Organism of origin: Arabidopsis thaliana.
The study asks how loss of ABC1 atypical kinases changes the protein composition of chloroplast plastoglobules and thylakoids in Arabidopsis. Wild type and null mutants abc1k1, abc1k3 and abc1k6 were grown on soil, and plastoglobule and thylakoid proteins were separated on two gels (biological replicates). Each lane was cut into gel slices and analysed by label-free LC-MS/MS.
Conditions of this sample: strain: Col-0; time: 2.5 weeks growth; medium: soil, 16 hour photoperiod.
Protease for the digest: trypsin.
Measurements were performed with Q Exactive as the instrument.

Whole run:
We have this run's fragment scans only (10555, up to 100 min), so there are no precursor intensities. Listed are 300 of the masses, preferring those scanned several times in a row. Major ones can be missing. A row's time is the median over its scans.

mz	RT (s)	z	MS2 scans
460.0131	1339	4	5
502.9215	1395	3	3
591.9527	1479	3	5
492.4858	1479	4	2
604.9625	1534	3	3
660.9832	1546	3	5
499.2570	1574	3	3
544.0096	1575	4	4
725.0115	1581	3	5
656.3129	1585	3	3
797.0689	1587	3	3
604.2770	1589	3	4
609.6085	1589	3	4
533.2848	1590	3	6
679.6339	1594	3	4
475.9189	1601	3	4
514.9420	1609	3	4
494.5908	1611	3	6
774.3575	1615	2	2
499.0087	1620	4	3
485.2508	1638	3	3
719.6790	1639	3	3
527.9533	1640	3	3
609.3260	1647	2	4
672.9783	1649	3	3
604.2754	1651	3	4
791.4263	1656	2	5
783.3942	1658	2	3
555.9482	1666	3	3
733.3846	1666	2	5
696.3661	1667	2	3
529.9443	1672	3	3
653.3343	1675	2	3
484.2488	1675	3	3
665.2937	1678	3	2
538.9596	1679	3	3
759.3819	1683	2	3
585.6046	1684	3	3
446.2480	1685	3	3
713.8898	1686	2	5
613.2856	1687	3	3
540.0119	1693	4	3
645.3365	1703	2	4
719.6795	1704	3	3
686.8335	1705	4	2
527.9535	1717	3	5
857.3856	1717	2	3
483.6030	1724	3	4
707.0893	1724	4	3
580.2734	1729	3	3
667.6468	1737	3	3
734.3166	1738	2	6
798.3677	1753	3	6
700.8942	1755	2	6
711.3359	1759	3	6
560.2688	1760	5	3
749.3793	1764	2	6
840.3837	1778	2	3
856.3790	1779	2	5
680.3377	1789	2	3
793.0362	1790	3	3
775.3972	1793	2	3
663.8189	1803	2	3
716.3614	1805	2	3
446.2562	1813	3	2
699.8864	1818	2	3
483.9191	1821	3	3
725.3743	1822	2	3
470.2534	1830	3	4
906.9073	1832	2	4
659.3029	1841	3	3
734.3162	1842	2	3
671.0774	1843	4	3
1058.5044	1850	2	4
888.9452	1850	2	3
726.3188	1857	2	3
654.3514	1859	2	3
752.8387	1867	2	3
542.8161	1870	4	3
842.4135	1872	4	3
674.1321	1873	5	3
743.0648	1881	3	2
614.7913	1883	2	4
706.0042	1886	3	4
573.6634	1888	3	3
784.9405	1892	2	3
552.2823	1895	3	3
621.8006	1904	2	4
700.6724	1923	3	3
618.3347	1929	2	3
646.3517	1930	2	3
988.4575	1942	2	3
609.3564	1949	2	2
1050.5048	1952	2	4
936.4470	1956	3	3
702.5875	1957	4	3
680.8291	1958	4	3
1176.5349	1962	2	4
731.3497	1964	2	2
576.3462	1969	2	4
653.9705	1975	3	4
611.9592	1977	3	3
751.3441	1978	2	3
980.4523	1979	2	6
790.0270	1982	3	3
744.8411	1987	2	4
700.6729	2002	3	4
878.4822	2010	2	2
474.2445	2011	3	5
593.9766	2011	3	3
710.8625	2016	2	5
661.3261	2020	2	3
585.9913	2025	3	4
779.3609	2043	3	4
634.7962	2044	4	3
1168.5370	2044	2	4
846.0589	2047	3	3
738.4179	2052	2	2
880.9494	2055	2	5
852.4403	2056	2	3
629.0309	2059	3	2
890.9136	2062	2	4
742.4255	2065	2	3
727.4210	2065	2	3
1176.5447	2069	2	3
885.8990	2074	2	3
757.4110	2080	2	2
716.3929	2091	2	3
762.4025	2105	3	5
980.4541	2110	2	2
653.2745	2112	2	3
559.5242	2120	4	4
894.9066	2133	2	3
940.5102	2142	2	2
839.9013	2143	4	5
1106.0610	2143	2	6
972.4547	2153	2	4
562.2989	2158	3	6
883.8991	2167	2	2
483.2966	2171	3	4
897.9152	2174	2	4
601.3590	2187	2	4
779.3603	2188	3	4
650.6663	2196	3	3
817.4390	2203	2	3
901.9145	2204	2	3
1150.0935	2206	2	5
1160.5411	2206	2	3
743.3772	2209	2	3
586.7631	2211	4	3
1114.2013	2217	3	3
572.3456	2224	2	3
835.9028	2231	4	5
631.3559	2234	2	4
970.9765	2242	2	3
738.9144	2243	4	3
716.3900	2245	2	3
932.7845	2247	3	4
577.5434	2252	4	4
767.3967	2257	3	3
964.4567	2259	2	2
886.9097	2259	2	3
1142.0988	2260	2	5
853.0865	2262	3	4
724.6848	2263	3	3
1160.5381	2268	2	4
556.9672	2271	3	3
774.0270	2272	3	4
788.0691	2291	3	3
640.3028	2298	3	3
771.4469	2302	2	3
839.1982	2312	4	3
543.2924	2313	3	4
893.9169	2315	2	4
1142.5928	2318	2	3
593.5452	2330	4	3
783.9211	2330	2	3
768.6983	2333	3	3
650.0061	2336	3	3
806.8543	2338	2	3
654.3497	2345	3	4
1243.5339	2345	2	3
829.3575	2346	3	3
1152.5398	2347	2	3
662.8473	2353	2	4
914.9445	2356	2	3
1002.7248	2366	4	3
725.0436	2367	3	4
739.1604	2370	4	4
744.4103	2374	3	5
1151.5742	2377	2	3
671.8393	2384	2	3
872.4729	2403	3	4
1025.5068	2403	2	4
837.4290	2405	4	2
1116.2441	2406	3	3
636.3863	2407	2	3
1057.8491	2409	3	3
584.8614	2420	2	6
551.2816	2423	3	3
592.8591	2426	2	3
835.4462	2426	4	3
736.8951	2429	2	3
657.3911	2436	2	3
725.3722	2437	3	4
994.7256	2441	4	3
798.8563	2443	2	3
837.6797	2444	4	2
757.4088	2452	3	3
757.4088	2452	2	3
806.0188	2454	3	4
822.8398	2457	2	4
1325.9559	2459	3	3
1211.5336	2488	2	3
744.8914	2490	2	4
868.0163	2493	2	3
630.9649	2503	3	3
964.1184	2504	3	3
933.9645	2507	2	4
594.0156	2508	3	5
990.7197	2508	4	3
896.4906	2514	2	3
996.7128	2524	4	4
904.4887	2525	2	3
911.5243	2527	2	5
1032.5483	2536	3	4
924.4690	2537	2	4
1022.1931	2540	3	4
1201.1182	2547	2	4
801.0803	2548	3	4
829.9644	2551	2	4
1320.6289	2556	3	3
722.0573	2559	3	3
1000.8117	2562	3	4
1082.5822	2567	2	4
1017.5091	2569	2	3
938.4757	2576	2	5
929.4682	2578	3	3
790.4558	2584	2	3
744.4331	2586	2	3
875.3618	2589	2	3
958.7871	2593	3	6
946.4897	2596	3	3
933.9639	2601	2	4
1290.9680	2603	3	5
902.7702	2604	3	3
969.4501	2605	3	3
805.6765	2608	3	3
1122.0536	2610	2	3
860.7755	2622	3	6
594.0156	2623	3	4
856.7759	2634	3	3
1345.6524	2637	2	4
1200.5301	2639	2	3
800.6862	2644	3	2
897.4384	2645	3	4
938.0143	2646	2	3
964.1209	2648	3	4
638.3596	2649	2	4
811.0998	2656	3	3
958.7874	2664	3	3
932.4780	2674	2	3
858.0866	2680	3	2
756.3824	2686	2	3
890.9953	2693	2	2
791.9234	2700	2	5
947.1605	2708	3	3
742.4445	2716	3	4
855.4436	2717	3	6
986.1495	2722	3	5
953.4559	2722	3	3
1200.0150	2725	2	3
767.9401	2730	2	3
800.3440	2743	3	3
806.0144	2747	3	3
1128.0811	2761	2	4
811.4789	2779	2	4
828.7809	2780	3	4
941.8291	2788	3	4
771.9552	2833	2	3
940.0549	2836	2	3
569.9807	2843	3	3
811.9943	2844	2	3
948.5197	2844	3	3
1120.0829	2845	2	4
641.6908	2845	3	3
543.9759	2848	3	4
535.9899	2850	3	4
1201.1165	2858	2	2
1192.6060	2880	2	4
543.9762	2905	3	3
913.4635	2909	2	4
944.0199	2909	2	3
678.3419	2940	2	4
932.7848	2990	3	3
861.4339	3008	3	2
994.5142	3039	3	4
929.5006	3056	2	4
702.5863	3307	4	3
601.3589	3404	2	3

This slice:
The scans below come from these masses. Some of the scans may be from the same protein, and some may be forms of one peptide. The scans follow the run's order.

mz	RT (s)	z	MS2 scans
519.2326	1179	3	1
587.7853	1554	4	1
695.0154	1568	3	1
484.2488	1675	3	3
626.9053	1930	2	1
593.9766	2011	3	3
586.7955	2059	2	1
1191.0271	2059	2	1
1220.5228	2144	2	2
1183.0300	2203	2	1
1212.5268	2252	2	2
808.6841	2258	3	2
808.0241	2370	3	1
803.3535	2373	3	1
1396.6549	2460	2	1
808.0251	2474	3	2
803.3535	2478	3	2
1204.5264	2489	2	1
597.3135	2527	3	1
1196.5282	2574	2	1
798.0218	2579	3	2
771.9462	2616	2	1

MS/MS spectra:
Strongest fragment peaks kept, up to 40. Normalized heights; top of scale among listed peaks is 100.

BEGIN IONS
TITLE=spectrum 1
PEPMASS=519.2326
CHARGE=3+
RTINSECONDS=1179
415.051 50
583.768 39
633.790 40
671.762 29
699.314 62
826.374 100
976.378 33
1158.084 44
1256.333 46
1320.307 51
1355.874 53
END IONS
Fragment ions: y11 2+ 633.790; y12 2+ 699.314; y7 826.374
Proposed sequence: GTMTTTHSYTGDQR (toss-up)

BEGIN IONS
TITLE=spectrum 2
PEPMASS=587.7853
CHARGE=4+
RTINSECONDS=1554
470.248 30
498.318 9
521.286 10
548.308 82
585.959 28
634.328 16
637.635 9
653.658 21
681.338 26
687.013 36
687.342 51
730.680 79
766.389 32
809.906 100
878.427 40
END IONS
Fragment ions: y4 470.248; y9 2+ 548.308; y15 3+ 585.959; y11 2+ 634.328; y6-NH3 681.338; y18 3+ 687.013; y18 3+ isotope 687.342; y19 3+ 730.680; y13 2+ 766.389; y14 2+ 809.906; y15 2+ 878.427
Proposed sequence: GTMTTTHSYTGDQRLLDASHR (very likely)

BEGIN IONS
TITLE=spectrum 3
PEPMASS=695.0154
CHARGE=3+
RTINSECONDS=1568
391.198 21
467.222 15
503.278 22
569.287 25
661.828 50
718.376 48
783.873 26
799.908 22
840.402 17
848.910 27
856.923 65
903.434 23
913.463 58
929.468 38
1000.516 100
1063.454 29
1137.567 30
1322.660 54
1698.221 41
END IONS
Fragment ions: internal INY 391.198; b4-H2O 467.222; y5 503.278; y11 2+ 569.287; y13 2+ 661.828; y14 2+ 718.376; y15 2+ 799.908; y16 2+ 856.923; y17 2+ 913.463; y9 929.468; y10 1000.516; y11 1137.567; y13 1322.660
Proposed sequence: EQINYINAHATSTHAGDIK (near certain)

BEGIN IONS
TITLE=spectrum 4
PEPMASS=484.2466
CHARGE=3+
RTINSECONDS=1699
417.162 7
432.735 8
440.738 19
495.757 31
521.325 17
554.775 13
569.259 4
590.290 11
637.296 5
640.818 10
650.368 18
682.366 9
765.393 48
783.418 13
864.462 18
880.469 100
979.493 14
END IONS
Fragment ions: internal TAED 417.162; y7 2+ 432.735; y4 521.325; y9 2+ 554.775; b6-H2O 569.259; y10 2+ 590.290; y11 2+ 640.818; y5 650.368; y6 765.393; y7 864.462; y8 979.493
Proposed sequence: GLTAEDVN(deam)EAFRK (near certain)

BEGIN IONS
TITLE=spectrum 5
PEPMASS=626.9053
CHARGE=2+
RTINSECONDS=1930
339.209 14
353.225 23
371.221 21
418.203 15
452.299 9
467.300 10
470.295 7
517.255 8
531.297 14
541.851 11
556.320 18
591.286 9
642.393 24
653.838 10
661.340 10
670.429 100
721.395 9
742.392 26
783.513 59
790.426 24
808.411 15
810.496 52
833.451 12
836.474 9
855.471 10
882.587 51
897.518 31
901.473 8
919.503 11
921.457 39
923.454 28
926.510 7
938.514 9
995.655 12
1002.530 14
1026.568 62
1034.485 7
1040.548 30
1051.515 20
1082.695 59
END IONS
Fragment ions: b4-H2O 353.225; internal PQLK 467.300; b5 470.295; y10 2+ 541.851; y6 670.429; y7 783.513; y8 882.587; y9 995.655; y10 1082.695
Proposed sequence: AVSLVLPQLKGK (very likely)

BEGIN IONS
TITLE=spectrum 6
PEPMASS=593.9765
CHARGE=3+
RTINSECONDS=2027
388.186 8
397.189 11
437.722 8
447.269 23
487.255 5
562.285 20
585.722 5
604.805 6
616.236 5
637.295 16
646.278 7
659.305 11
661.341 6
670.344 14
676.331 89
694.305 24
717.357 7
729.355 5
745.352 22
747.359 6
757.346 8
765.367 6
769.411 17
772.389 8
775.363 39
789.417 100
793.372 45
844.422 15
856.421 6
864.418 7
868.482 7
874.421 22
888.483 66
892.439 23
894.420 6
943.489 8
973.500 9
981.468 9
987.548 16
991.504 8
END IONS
Fragment ions: b7-H2O 2+ 388.186; b7 2+ 397.189; b8-H2O 2+ 437.722; b9-H2O 2+ 487.255; y6 562.285; y7-NH3 659.305; y7 676.331; b6 694.305; y8-NH3 772.389; b7-H2O 775.363; y8 789.417; b7 793.372; b8-H2O 874.421; y9 888.483; b8 892.439; b9-H2O 973.500; y10 987.548; b9 991.504
Proposed sequence: KDSPLEVVVLNDSGGVK with an aluminium ion in place of three protons (+23.958 Da); the site is not settled (toss-up)

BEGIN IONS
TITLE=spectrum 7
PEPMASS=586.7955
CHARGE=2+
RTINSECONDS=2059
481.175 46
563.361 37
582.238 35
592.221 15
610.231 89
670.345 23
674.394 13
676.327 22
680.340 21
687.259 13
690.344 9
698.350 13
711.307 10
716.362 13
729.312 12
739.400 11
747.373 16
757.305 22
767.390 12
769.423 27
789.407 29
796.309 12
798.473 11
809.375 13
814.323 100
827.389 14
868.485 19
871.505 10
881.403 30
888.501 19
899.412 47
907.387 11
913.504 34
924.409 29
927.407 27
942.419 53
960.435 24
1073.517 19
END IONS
Fragment ions: y5 563.361; a5 582.238; b5-H2O 592.221; b5 610.231; y6-H2O 698.350; y6 716.362; a6 729.312; b6 757.305; b7-H2O 796.309; b7 814.323; y7-H2O 827.389; a8 899.412; b8 927.407; y8-H2O 942.419; y8 960.435; y9 1073.517
Proposed sequence: VLDEEFGIVK with an aluminium ion in place of three protons (+23.958 Da); the site is not settled (very likely)

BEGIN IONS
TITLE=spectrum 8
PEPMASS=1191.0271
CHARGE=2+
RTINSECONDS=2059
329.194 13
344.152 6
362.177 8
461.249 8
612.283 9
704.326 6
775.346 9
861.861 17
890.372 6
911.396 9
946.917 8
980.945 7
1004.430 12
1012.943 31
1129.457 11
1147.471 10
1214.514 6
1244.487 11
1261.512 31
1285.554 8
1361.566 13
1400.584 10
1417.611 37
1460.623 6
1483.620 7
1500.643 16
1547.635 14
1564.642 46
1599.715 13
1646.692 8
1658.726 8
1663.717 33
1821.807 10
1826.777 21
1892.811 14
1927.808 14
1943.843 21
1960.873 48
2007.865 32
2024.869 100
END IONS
Fragment ions: y6 612.283; y7 775.346; y8 890.372; y18-CH4SO 2+ 980.945; y18-NH3 2+ 1004.430; y18 2+ 1012.943; y10-H2O 1129.457; y10 1147.471; y11-NH3 1244.487; y11 1261.512; y13-NH3 1400.584; y13 1417.611; y14-CH4SO 1500.643; y14-NH3 1547.635; y14 1564.642; y15-CH4SO 1599.715; y15-NH3 1646.692; y15 1663.717; b17 1826.777; y17 1927.808; y18-CH4SO 1960.873; y18-NH3 2007.865; y18 2024.869
Proposed sequence: GADIPTYVM(ox)GVNEQDYGHDVAN (near certain)

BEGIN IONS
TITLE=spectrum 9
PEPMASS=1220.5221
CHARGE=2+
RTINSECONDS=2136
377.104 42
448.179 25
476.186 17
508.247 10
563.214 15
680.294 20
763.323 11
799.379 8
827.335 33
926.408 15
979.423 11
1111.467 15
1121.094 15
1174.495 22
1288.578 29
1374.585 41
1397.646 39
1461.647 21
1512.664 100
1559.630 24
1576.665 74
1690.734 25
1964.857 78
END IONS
Fragment ions: y7 827.335; y8 926.408; b9 979.423; y10 1174.495; y12 1374.585; y13-CH4SO 1397.646; y13 1461.647; y14-NH3 1559.630; y14 1576.665
Proposed sequence: C(cam)SDVSTTIDSSLTM(ox)VMGDDM(diox)VK (long shot) / C(cam)SDVSTTIDSSLTM(ox)VM(diox)GDDMVK (long shot)
These differ only in where the modification sits.

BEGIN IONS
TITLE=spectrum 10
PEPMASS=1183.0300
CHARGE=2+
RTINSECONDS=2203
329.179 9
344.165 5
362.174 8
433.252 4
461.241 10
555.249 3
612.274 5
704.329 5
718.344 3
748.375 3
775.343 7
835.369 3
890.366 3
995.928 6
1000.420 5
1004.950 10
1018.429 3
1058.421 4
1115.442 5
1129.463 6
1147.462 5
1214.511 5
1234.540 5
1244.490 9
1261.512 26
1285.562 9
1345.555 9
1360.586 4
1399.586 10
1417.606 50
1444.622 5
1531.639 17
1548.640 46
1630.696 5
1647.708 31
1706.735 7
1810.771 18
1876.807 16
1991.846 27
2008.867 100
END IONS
Compared with scan 8, this peptide measures about 15.99 Da lighter. Shared peaks include that scan's y6, y7, y8, y10, y11 and y13. Moved by the same mass, divided by the ion's charge: scan 8's b17 to 1810.771, y14 to 1548.640, y15 to 1647.708, y18 to 2008.867, y18 2+ to 1004.950.
Fragment ions: internal PTY 362.174; internal PTYV 461.241; y5 555.249; y6 612.274; b7 718.344; y7 775.343; y8 890.366; y18-H2O 2+ 995.928; y9-H2O 1000.420; y18 2+ 1004.950; y9 1018.429; y10-H2O 1129.463; y10 1147.462; y11-NH3 1244.490; y11 1261.512; y12 1360.586; y13-H2O 1399.586; y13 1417.606; y14-NH3 1531.639; y14 1548.640; y15-NH3 1630.696; y15 1647.708; b17 1810.771; y18-NH3 1991.846; y18 2008.867
Proposed sequence: GADIPTYVMGVNEQDYGHDVAN (near certain)

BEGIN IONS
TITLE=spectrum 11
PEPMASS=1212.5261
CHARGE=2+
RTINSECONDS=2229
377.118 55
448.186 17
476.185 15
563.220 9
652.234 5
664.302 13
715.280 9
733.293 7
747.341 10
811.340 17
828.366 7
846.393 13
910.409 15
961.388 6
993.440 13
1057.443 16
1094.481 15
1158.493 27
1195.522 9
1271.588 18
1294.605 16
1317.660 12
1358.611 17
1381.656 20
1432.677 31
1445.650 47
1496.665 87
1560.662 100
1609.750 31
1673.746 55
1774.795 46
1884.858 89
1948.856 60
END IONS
Fragment ions: y6 664.302; b7-H2O 733.293; y7-CH4SO 747.341; y7 811.340; y15-H2O 2+ 828.366; y8 910.409; y9-CH4SO 993.440; y9 1057.443; y10 1158.493; y11 1271.588; y12-CH4SO 1294.605; y12 1358.611; y13 1445.650; y14-CH4SO 1496.665; y14 1560.662; y15-CH4SO 1609.750; y15 1673.746; y16 1774.795
Proposed sequence: C(cam)SDVSTTIDSSLTM(ox)VM(ox)GDDMVK (very likely)

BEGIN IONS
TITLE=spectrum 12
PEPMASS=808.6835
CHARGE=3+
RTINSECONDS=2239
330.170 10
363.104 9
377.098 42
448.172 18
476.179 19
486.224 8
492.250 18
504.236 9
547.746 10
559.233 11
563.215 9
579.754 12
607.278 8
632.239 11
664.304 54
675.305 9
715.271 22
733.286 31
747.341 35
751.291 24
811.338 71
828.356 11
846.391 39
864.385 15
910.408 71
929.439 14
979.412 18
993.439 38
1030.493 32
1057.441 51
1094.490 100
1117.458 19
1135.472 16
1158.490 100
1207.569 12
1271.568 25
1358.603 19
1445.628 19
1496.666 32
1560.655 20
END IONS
Same neutral mass as scan 11, in a different charge state and at about the same time. The peaks in common include scan 11's y7, y8, y9, y10, y11, y12, y13 and y14.
Fragment ions: internal TID 330.170; b3 363.104; y4 492.250; y10-CH4SO 2+ 547.746; y10 2+ 579.754; y5 607.278; b6-H2O 632.239; y6 664.304; b7-H2O 733.286; y7-CH4SO 747.341; b7 751.291; y7 811.338; y15-H2O 2+ 828.356; b8 864.385; y8 910.408; b9 979.412; y9-CH4SO 993.439; y9 1057.441; y10-CH4SO 1094.490; b11-H2O 1135.472; y10 1158.490; y11-CH4SO 1207.569; y11 1271.568; y12 1358.603; y13 1445.628; y14-CH4SO 1496.666; y14 1560.655
Proposed sequence: C(cam)SDVSTTIDSSLTM(ox)VM(ox)GDDMVK (near certain)

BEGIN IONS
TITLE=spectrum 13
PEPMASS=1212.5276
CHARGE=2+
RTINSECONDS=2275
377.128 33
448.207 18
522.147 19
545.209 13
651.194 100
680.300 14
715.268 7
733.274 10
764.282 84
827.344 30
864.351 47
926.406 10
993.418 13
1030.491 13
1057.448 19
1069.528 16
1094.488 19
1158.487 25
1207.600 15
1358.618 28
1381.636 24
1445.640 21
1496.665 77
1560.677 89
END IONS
Same precursor as scan 11. A modification may sit on another residue here, which would move the fragments between the two sites. Shared peaks include that scan's y9, y10, y12, y13 and y14.
Fragment ions: y6 680.300; y7 827.344; y8 926.406; y9 1057.448; y10 1158.487; y12 1358.618; y13 1445.640; y14 1560.677
Proposed sequence: C(cam)SDVSTTIDSSLTMVM(ox)GDDM(ox)VK (very likely)

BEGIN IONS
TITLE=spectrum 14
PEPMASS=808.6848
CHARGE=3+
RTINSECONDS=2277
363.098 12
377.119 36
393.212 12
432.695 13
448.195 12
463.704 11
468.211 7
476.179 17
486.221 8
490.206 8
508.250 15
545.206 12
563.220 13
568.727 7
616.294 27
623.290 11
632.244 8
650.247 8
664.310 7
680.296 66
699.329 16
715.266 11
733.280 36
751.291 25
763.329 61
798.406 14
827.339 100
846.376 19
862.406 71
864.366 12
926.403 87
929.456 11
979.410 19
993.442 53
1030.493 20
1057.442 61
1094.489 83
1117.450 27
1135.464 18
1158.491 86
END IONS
The same precursor as scan 12. A modification may sit on another residue here, which would move the fragments between the two sites. Shared peaks include that scan's b3, b7, b9, y9 and y10.
Fragment ions: b3 363.098; y3 393.212; y8 2+ 463.704; y4 508.250; y6-CH4SO 616.294; b6-H2O 632.244; b6 650.247; y6 680.296; b7-H2O 733.280; b7 751.291; y7-CH4SO 763.329; y7 827.339; b8-H2O 846.376; y8-CH4SO 862.406; y8 926.403; b9 979.410; y9-CH4SO 993.442; y9 1057.442; y10-CH4SO 1094.489; b11-H2O 1135.464; y10 1158.491
Proposed sequence: C(cam)SDVSTTIDSSLTMVM(ox)GDDM(ox)VK (near certain)

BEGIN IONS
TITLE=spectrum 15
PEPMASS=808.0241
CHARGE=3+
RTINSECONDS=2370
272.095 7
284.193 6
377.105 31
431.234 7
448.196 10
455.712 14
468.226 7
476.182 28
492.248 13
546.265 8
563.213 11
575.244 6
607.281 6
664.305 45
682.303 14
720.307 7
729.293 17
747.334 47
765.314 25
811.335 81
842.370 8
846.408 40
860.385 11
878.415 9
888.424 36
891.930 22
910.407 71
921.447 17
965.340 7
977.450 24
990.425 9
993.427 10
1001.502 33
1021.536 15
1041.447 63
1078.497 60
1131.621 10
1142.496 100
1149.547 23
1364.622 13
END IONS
Fragment ions: -
Proposed sequence: unassigned

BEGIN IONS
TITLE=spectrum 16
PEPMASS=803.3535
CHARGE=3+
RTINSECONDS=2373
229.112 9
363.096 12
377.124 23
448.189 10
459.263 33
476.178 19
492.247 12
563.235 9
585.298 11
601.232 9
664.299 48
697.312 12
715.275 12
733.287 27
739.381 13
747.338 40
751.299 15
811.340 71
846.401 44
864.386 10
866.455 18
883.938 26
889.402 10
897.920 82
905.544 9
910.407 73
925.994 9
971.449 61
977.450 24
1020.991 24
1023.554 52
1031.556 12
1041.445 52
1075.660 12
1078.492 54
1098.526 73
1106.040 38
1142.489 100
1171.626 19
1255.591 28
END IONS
Compared with scan 12, this peptide measures about 15.99 Da lighter. Recurring here: that scan's b3, b7, b8, y4, y6, y7 and y8. Moved by the same mass: that scan's y9 to 1041.445, y10 to 1142.489, y11 to 1255.591.
Fragment ions: b3 363.096; y4 492.247; y10-NH3 2+ 563.235; y6 664.299; b7-H2O 733.287; y7-CH4SO 747.338; b7 751.299; y7 811.340; y8-CH4SO 846.401; b8 864.386; y8 910.407; y9-CH4SO 977.450; y9 1041.445; y10-CH4SO 1078.492; y10 1142.489; y11 1255.591
Proposed sequence: C(cam)SDVSTTIDSSLTMVM(ox)GDDMVK (very likely)

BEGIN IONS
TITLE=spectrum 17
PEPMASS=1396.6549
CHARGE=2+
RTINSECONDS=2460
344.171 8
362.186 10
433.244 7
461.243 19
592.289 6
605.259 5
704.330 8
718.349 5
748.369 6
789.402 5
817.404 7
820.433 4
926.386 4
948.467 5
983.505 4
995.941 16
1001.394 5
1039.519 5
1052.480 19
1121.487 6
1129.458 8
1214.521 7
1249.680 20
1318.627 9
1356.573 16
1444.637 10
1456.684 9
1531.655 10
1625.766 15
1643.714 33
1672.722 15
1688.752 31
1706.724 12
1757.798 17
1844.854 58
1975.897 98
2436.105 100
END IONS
Relative to scan 10, this peptide measures about 427.25 Da heavier. Recurring here: that scan's b7. Moved by the same mass: that scan's y6 to 1039.519 (y10 here), y11 to 1688.752 (y15 here), y13 to 1844.854 (y17 here), y14 to 1975.897 (y18 here), y18 to 2436.105 (y22 here).
Fragment ions: internal PTYV 461.243; b7 718.349; b8 817.404; b9 948.467; y10 1039.519; y15 1688.752; y17 1844.854; y18 1975.897; y22 2436.105
Proposed sequence: GADIPTYVMGVNEQDYGHDVANIISN (toss-up)

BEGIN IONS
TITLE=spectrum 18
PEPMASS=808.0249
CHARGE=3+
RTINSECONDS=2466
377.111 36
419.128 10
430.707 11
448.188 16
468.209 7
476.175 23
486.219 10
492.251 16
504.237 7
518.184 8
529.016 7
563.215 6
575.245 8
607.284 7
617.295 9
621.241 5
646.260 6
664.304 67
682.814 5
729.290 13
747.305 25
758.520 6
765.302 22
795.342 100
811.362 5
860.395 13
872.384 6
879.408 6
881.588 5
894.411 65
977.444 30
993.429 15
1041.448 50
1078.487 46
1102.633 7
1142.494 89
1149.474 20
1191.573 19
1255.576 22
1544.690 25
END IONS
Fragment ions: -
Proposed sequence: no confident match

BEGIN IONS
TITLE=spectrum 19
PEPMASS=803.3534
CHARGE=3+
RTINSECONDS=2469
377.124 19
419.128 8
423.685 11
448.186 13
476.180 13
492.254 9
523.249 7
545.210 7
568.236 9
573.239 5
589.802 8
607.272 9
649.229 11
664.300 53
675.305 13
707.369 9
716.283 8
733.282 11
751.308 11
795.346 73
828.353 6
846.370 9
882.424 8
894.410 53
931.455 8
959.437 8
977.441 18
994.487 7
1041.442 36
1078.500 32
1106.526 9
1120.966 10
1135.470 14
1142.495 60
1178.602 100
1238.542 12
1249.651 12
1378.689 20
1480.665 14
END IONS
The same precursor as scan 16, but 2 min later. A modification may sit on another residue here, which would move the fragments between the two sites. Shared peaks include that scan's y4, y6, y9 and y10.
Fragment ions: internal MGDD 419.128; y4 492.254; y5 607.272; y6 664.300; b7-H2O 733.282; y7 795.346; b8-H2O 846.370; y8 894.410; y9-CH4SO 977.441; y9 1041.442; y10-CH4SO 1078.500; b11-H2O 1135.470; y10 1142.495; y11-NH3 1238.542; y14-CH4SO 1480.665
Proposed sequence: C(cam)SDVSTTIDSSLTM(ox)VMGDDMVK (very likely)

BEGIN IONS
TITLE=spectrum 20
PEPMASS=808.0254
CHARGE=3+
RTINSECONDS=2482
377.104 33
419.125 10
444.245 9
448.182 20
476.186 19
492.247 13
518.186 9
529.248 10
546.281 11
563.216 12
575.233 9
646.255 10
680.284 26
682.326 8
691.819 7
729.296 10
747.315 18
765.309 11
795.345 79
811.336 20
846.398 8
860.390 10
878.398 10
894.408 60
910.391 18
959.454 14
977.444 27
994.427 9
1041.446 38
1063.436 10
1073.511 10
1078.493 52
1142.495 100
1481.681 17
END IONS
Fragment ions: -
Proposed sequence: unknown

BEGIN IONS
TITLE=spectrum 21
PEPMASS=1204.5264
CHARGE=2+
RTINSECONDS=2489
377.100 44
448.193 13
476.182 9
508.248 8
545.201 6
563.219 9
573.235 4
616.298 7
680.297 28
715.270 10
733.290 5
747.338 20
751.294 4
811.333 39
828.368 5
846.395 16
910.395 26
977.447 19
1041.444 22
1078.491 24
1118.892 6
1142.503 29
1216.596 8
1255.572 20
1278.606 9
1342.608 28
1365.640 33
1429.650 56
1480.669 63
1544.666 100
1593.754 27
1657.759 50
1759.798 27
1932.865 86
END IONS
Same neutral mass as scan 16, at another charge, but 2 min later. A modification may sit on another residue here, which would move the fragments between the two sites. The peaks in common include that scan's b7, y7, y8, y9, y10 and y11.
Fragment ions: y4 508.248; y6-CH4SO 616.298; y6 680.297; b7-H2O 733.290; y7-CH4SO 747.338; b7 751.294; y7 811.333; y8 910.395; y9-CH4SO 977.447; y9 1041.444; y10-CH4SO 1078.491; y10 1142.503; y11 1255.572; y12-CH4SO 1278.606; y12 1342.608; y13-CH4SO 1365.640; y13 1429.650; y14-CH4SO 1480.669; y14 1544.666; y15-CH4SO 1593.754; y15 1657.759
Proposed sequence: C(cam)SDVSTTIDSSLTMVMGDDM(ox)VK (near certain)

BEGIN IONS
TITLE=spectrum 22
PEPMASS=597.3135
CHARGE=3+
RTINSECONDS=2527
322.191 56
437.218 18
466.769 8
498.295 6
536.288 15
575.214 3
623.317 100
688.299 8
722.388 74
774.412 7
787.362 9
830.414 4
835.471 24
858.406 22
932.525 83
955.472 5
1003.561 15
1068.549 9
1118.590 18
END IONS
Fragment ions: y2 322.191; y3 437.218; y8 2+ 466.769; b5 498.295; y4 536.288; y5 623.317; y6 722.388; b7 787.362; a8 830.414; y7 835.471; b8 858.406; y8 932.525; y9 1003.561; b10 1068.549; y10 1118.590
Proposed sequence: GILDVC(pam)DAPLVSVDFR (very likely)

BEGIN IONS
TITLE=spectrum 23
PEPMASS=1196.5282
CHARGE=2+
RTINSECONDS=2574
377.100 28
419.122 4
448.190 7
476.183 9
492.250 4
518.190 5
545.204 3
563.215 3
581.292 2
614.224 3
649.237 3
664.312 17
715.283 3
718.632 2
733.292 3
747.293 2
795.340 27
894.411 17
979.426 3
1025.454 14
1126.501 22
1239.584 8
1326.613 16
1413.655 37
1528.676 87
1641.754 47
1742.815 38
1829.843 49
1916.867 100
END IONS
Relative to scan 21, this peptide measures about 16.00 Da lighter. Shifted by that mass: that scan's y4 to 492.250, y7 to 795.340, y8 to 894.411, y9 to 1025.454, y10 to 1126.501.
Fragment ions: internal MGDD 419.122; y4 492.250; b7-H2O 733.292; y7 795.340; y8 894.411; y9 1025.454; y10 1126.501; y11 1239.584; y12 1326.613; y13 1413.655; y14 1528.676; y15 1641.754; y16 1742.815
Proposed sequence: C(cam)SDVSTTIDSSLTMVMGDDMVK (likely) / C(cam)SDVTSTIDSSLTMVMGDDMVK (long shot)
Two adjacent residues could be the other way round.

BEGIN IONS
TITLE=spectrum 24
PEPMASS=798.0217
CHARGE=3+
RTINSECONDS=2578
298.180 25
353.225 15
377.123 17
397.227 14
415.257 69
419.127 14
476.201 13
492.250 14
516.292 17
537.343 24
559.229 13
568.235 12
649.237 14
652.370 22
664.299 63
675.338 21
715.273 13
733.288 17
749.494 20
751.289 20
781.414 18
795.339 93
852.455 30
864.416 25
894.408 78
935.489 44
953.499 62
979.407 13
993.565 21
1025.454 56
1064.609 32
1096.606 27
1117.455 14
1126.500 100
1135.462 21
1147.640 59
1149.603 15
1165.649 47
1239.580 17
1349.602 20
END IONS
Compared with scan 21, this peptide measures about 15.99 Da lighter. Shared peaks include that scan's b7. Moved by the same mass: that scan's y4 to 492.250, y6 to 664.299, y7 to 795.339, y8 to 894.408, y9 to 1025.454.
Fragment ions: internal MGDD 419.127; y4 492.250; y6 664.299; b7-H2O 733.288; b7 751.289; y7 795.339; y8 894.408; b9 979.407; y9 1025.454; y10 1126.500; b11-H2O 1135.462; y11 1239.580; b13-H2O 1349.602
Proposed sequence: C(cam)SDVSTTIDSSLTMVMGDDMVK (very likely)

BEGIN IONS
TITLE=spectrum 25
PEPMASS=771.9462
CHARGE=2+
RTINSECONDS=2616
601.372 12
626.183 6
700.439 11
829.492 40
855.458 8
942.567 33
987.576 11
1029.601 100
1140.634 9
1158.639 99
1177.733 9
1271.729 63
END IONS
Fragment ions: y5 601.372; y6 700.439; y8 942.567; y9 1029.601; y10-H2O 1140.634; y10 1158.639; y11 1271.729
Proposed sequence: TGILESLEVIELAR (near certain)

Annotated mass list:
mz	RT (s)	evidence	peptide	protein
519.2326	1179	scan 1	GTMTTTHSYTGDQR (uncertain)	GAPB (or a close relative), if the peptide is right
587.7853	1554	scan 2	GTMTTTHSYTGDQRLLDASHR	GAPB (or a close relative)
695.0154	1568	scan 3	EQINYINAHATSTHAGDIK	KAS2
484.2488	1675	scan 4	GLTAEDVN(deam)EAFRK	GAPB
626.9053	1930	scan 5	AVSLVLPQLKGK	GAPB
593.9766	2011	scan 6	KDSPLEVVVLNDSGGVK + an aluminium ion in place of three protons (+23.958 Da) (site open) (only a guess)	GAPB, if the peptide is right
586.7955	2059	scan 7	VLDEEFGIVK and an aluminium ion in place of three protons (+23.958 Da), position not fixed by the fragments	GAPB
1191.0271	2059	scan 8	GADIPTYVM(ox)GVNEQDYGHDVAN	GAPB
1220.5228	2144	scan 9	C(cam)SDVSTTIDSSLTM(ox)VMGDDM(diox)VK (only a guess)	GAPB, if the peptide is right
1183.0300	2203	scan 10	GADIPTYVMGVNEQDYGHDVAN	GAPB
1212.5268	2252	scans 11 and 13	C(cam)SDVSTTIDSSLTM(ox)VM(ox)GDDMVK	GAPB
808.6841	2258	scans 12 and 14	C(cam)SDVSTTIDSSLTM(ox)VM(ox)GDDMVK	GAPB
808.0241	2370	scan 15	not assigned	-
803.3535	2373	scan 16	C(cam)SDVSTTIDSSLTMVM(ox)GDDMVK	GAPB
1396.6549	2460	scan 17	GADIPTYVMGVNEQDYGHDVANIISN (uncertain)	GAPB, if the peptide is right
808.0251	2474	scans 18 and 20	not assigned	-
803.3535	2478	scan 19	C(cam)SDVSTTIDSSLTM(ox)VMGDDMVK	GAPB
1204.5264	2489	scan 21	C(cam)SDVSTTIDSSLTMVMGDDM(ox)VK	GAPB
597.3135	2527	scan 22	GILDVC(pam)DAPLVSVDFR	GAPB
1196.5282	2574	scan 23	C(cam)SDVSTTIDSSLTMVMGDDMVK (uncertain)	GAPB, if the peptide is right
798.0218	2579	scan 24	C(cam)SDVSTTIDSSLTMVMGDDMVK	GAPB
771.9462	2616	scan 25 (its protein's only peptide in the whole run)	TGILESLEVIELAR	Dipeptide epimerase (Q9LJQ4) (rests on one peptide)

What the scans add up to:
- Scans 2, 4, 5, 7, 8, 10, 11, 12, 13, 14, 16, 19, 21, 22 and 24: 7 peptides of Glyceraldehyde-3-phosphate dehydrogenase GAPB, chloroplastic (GAPB, P25857). These scans cover residues 207-228, 246-276, 298-309, 335-347 and 355-392 of its 447 residues. 1 of the peptides could also come from a close relative. Scans 1, 6, 9, 17 and 23 may belong here too.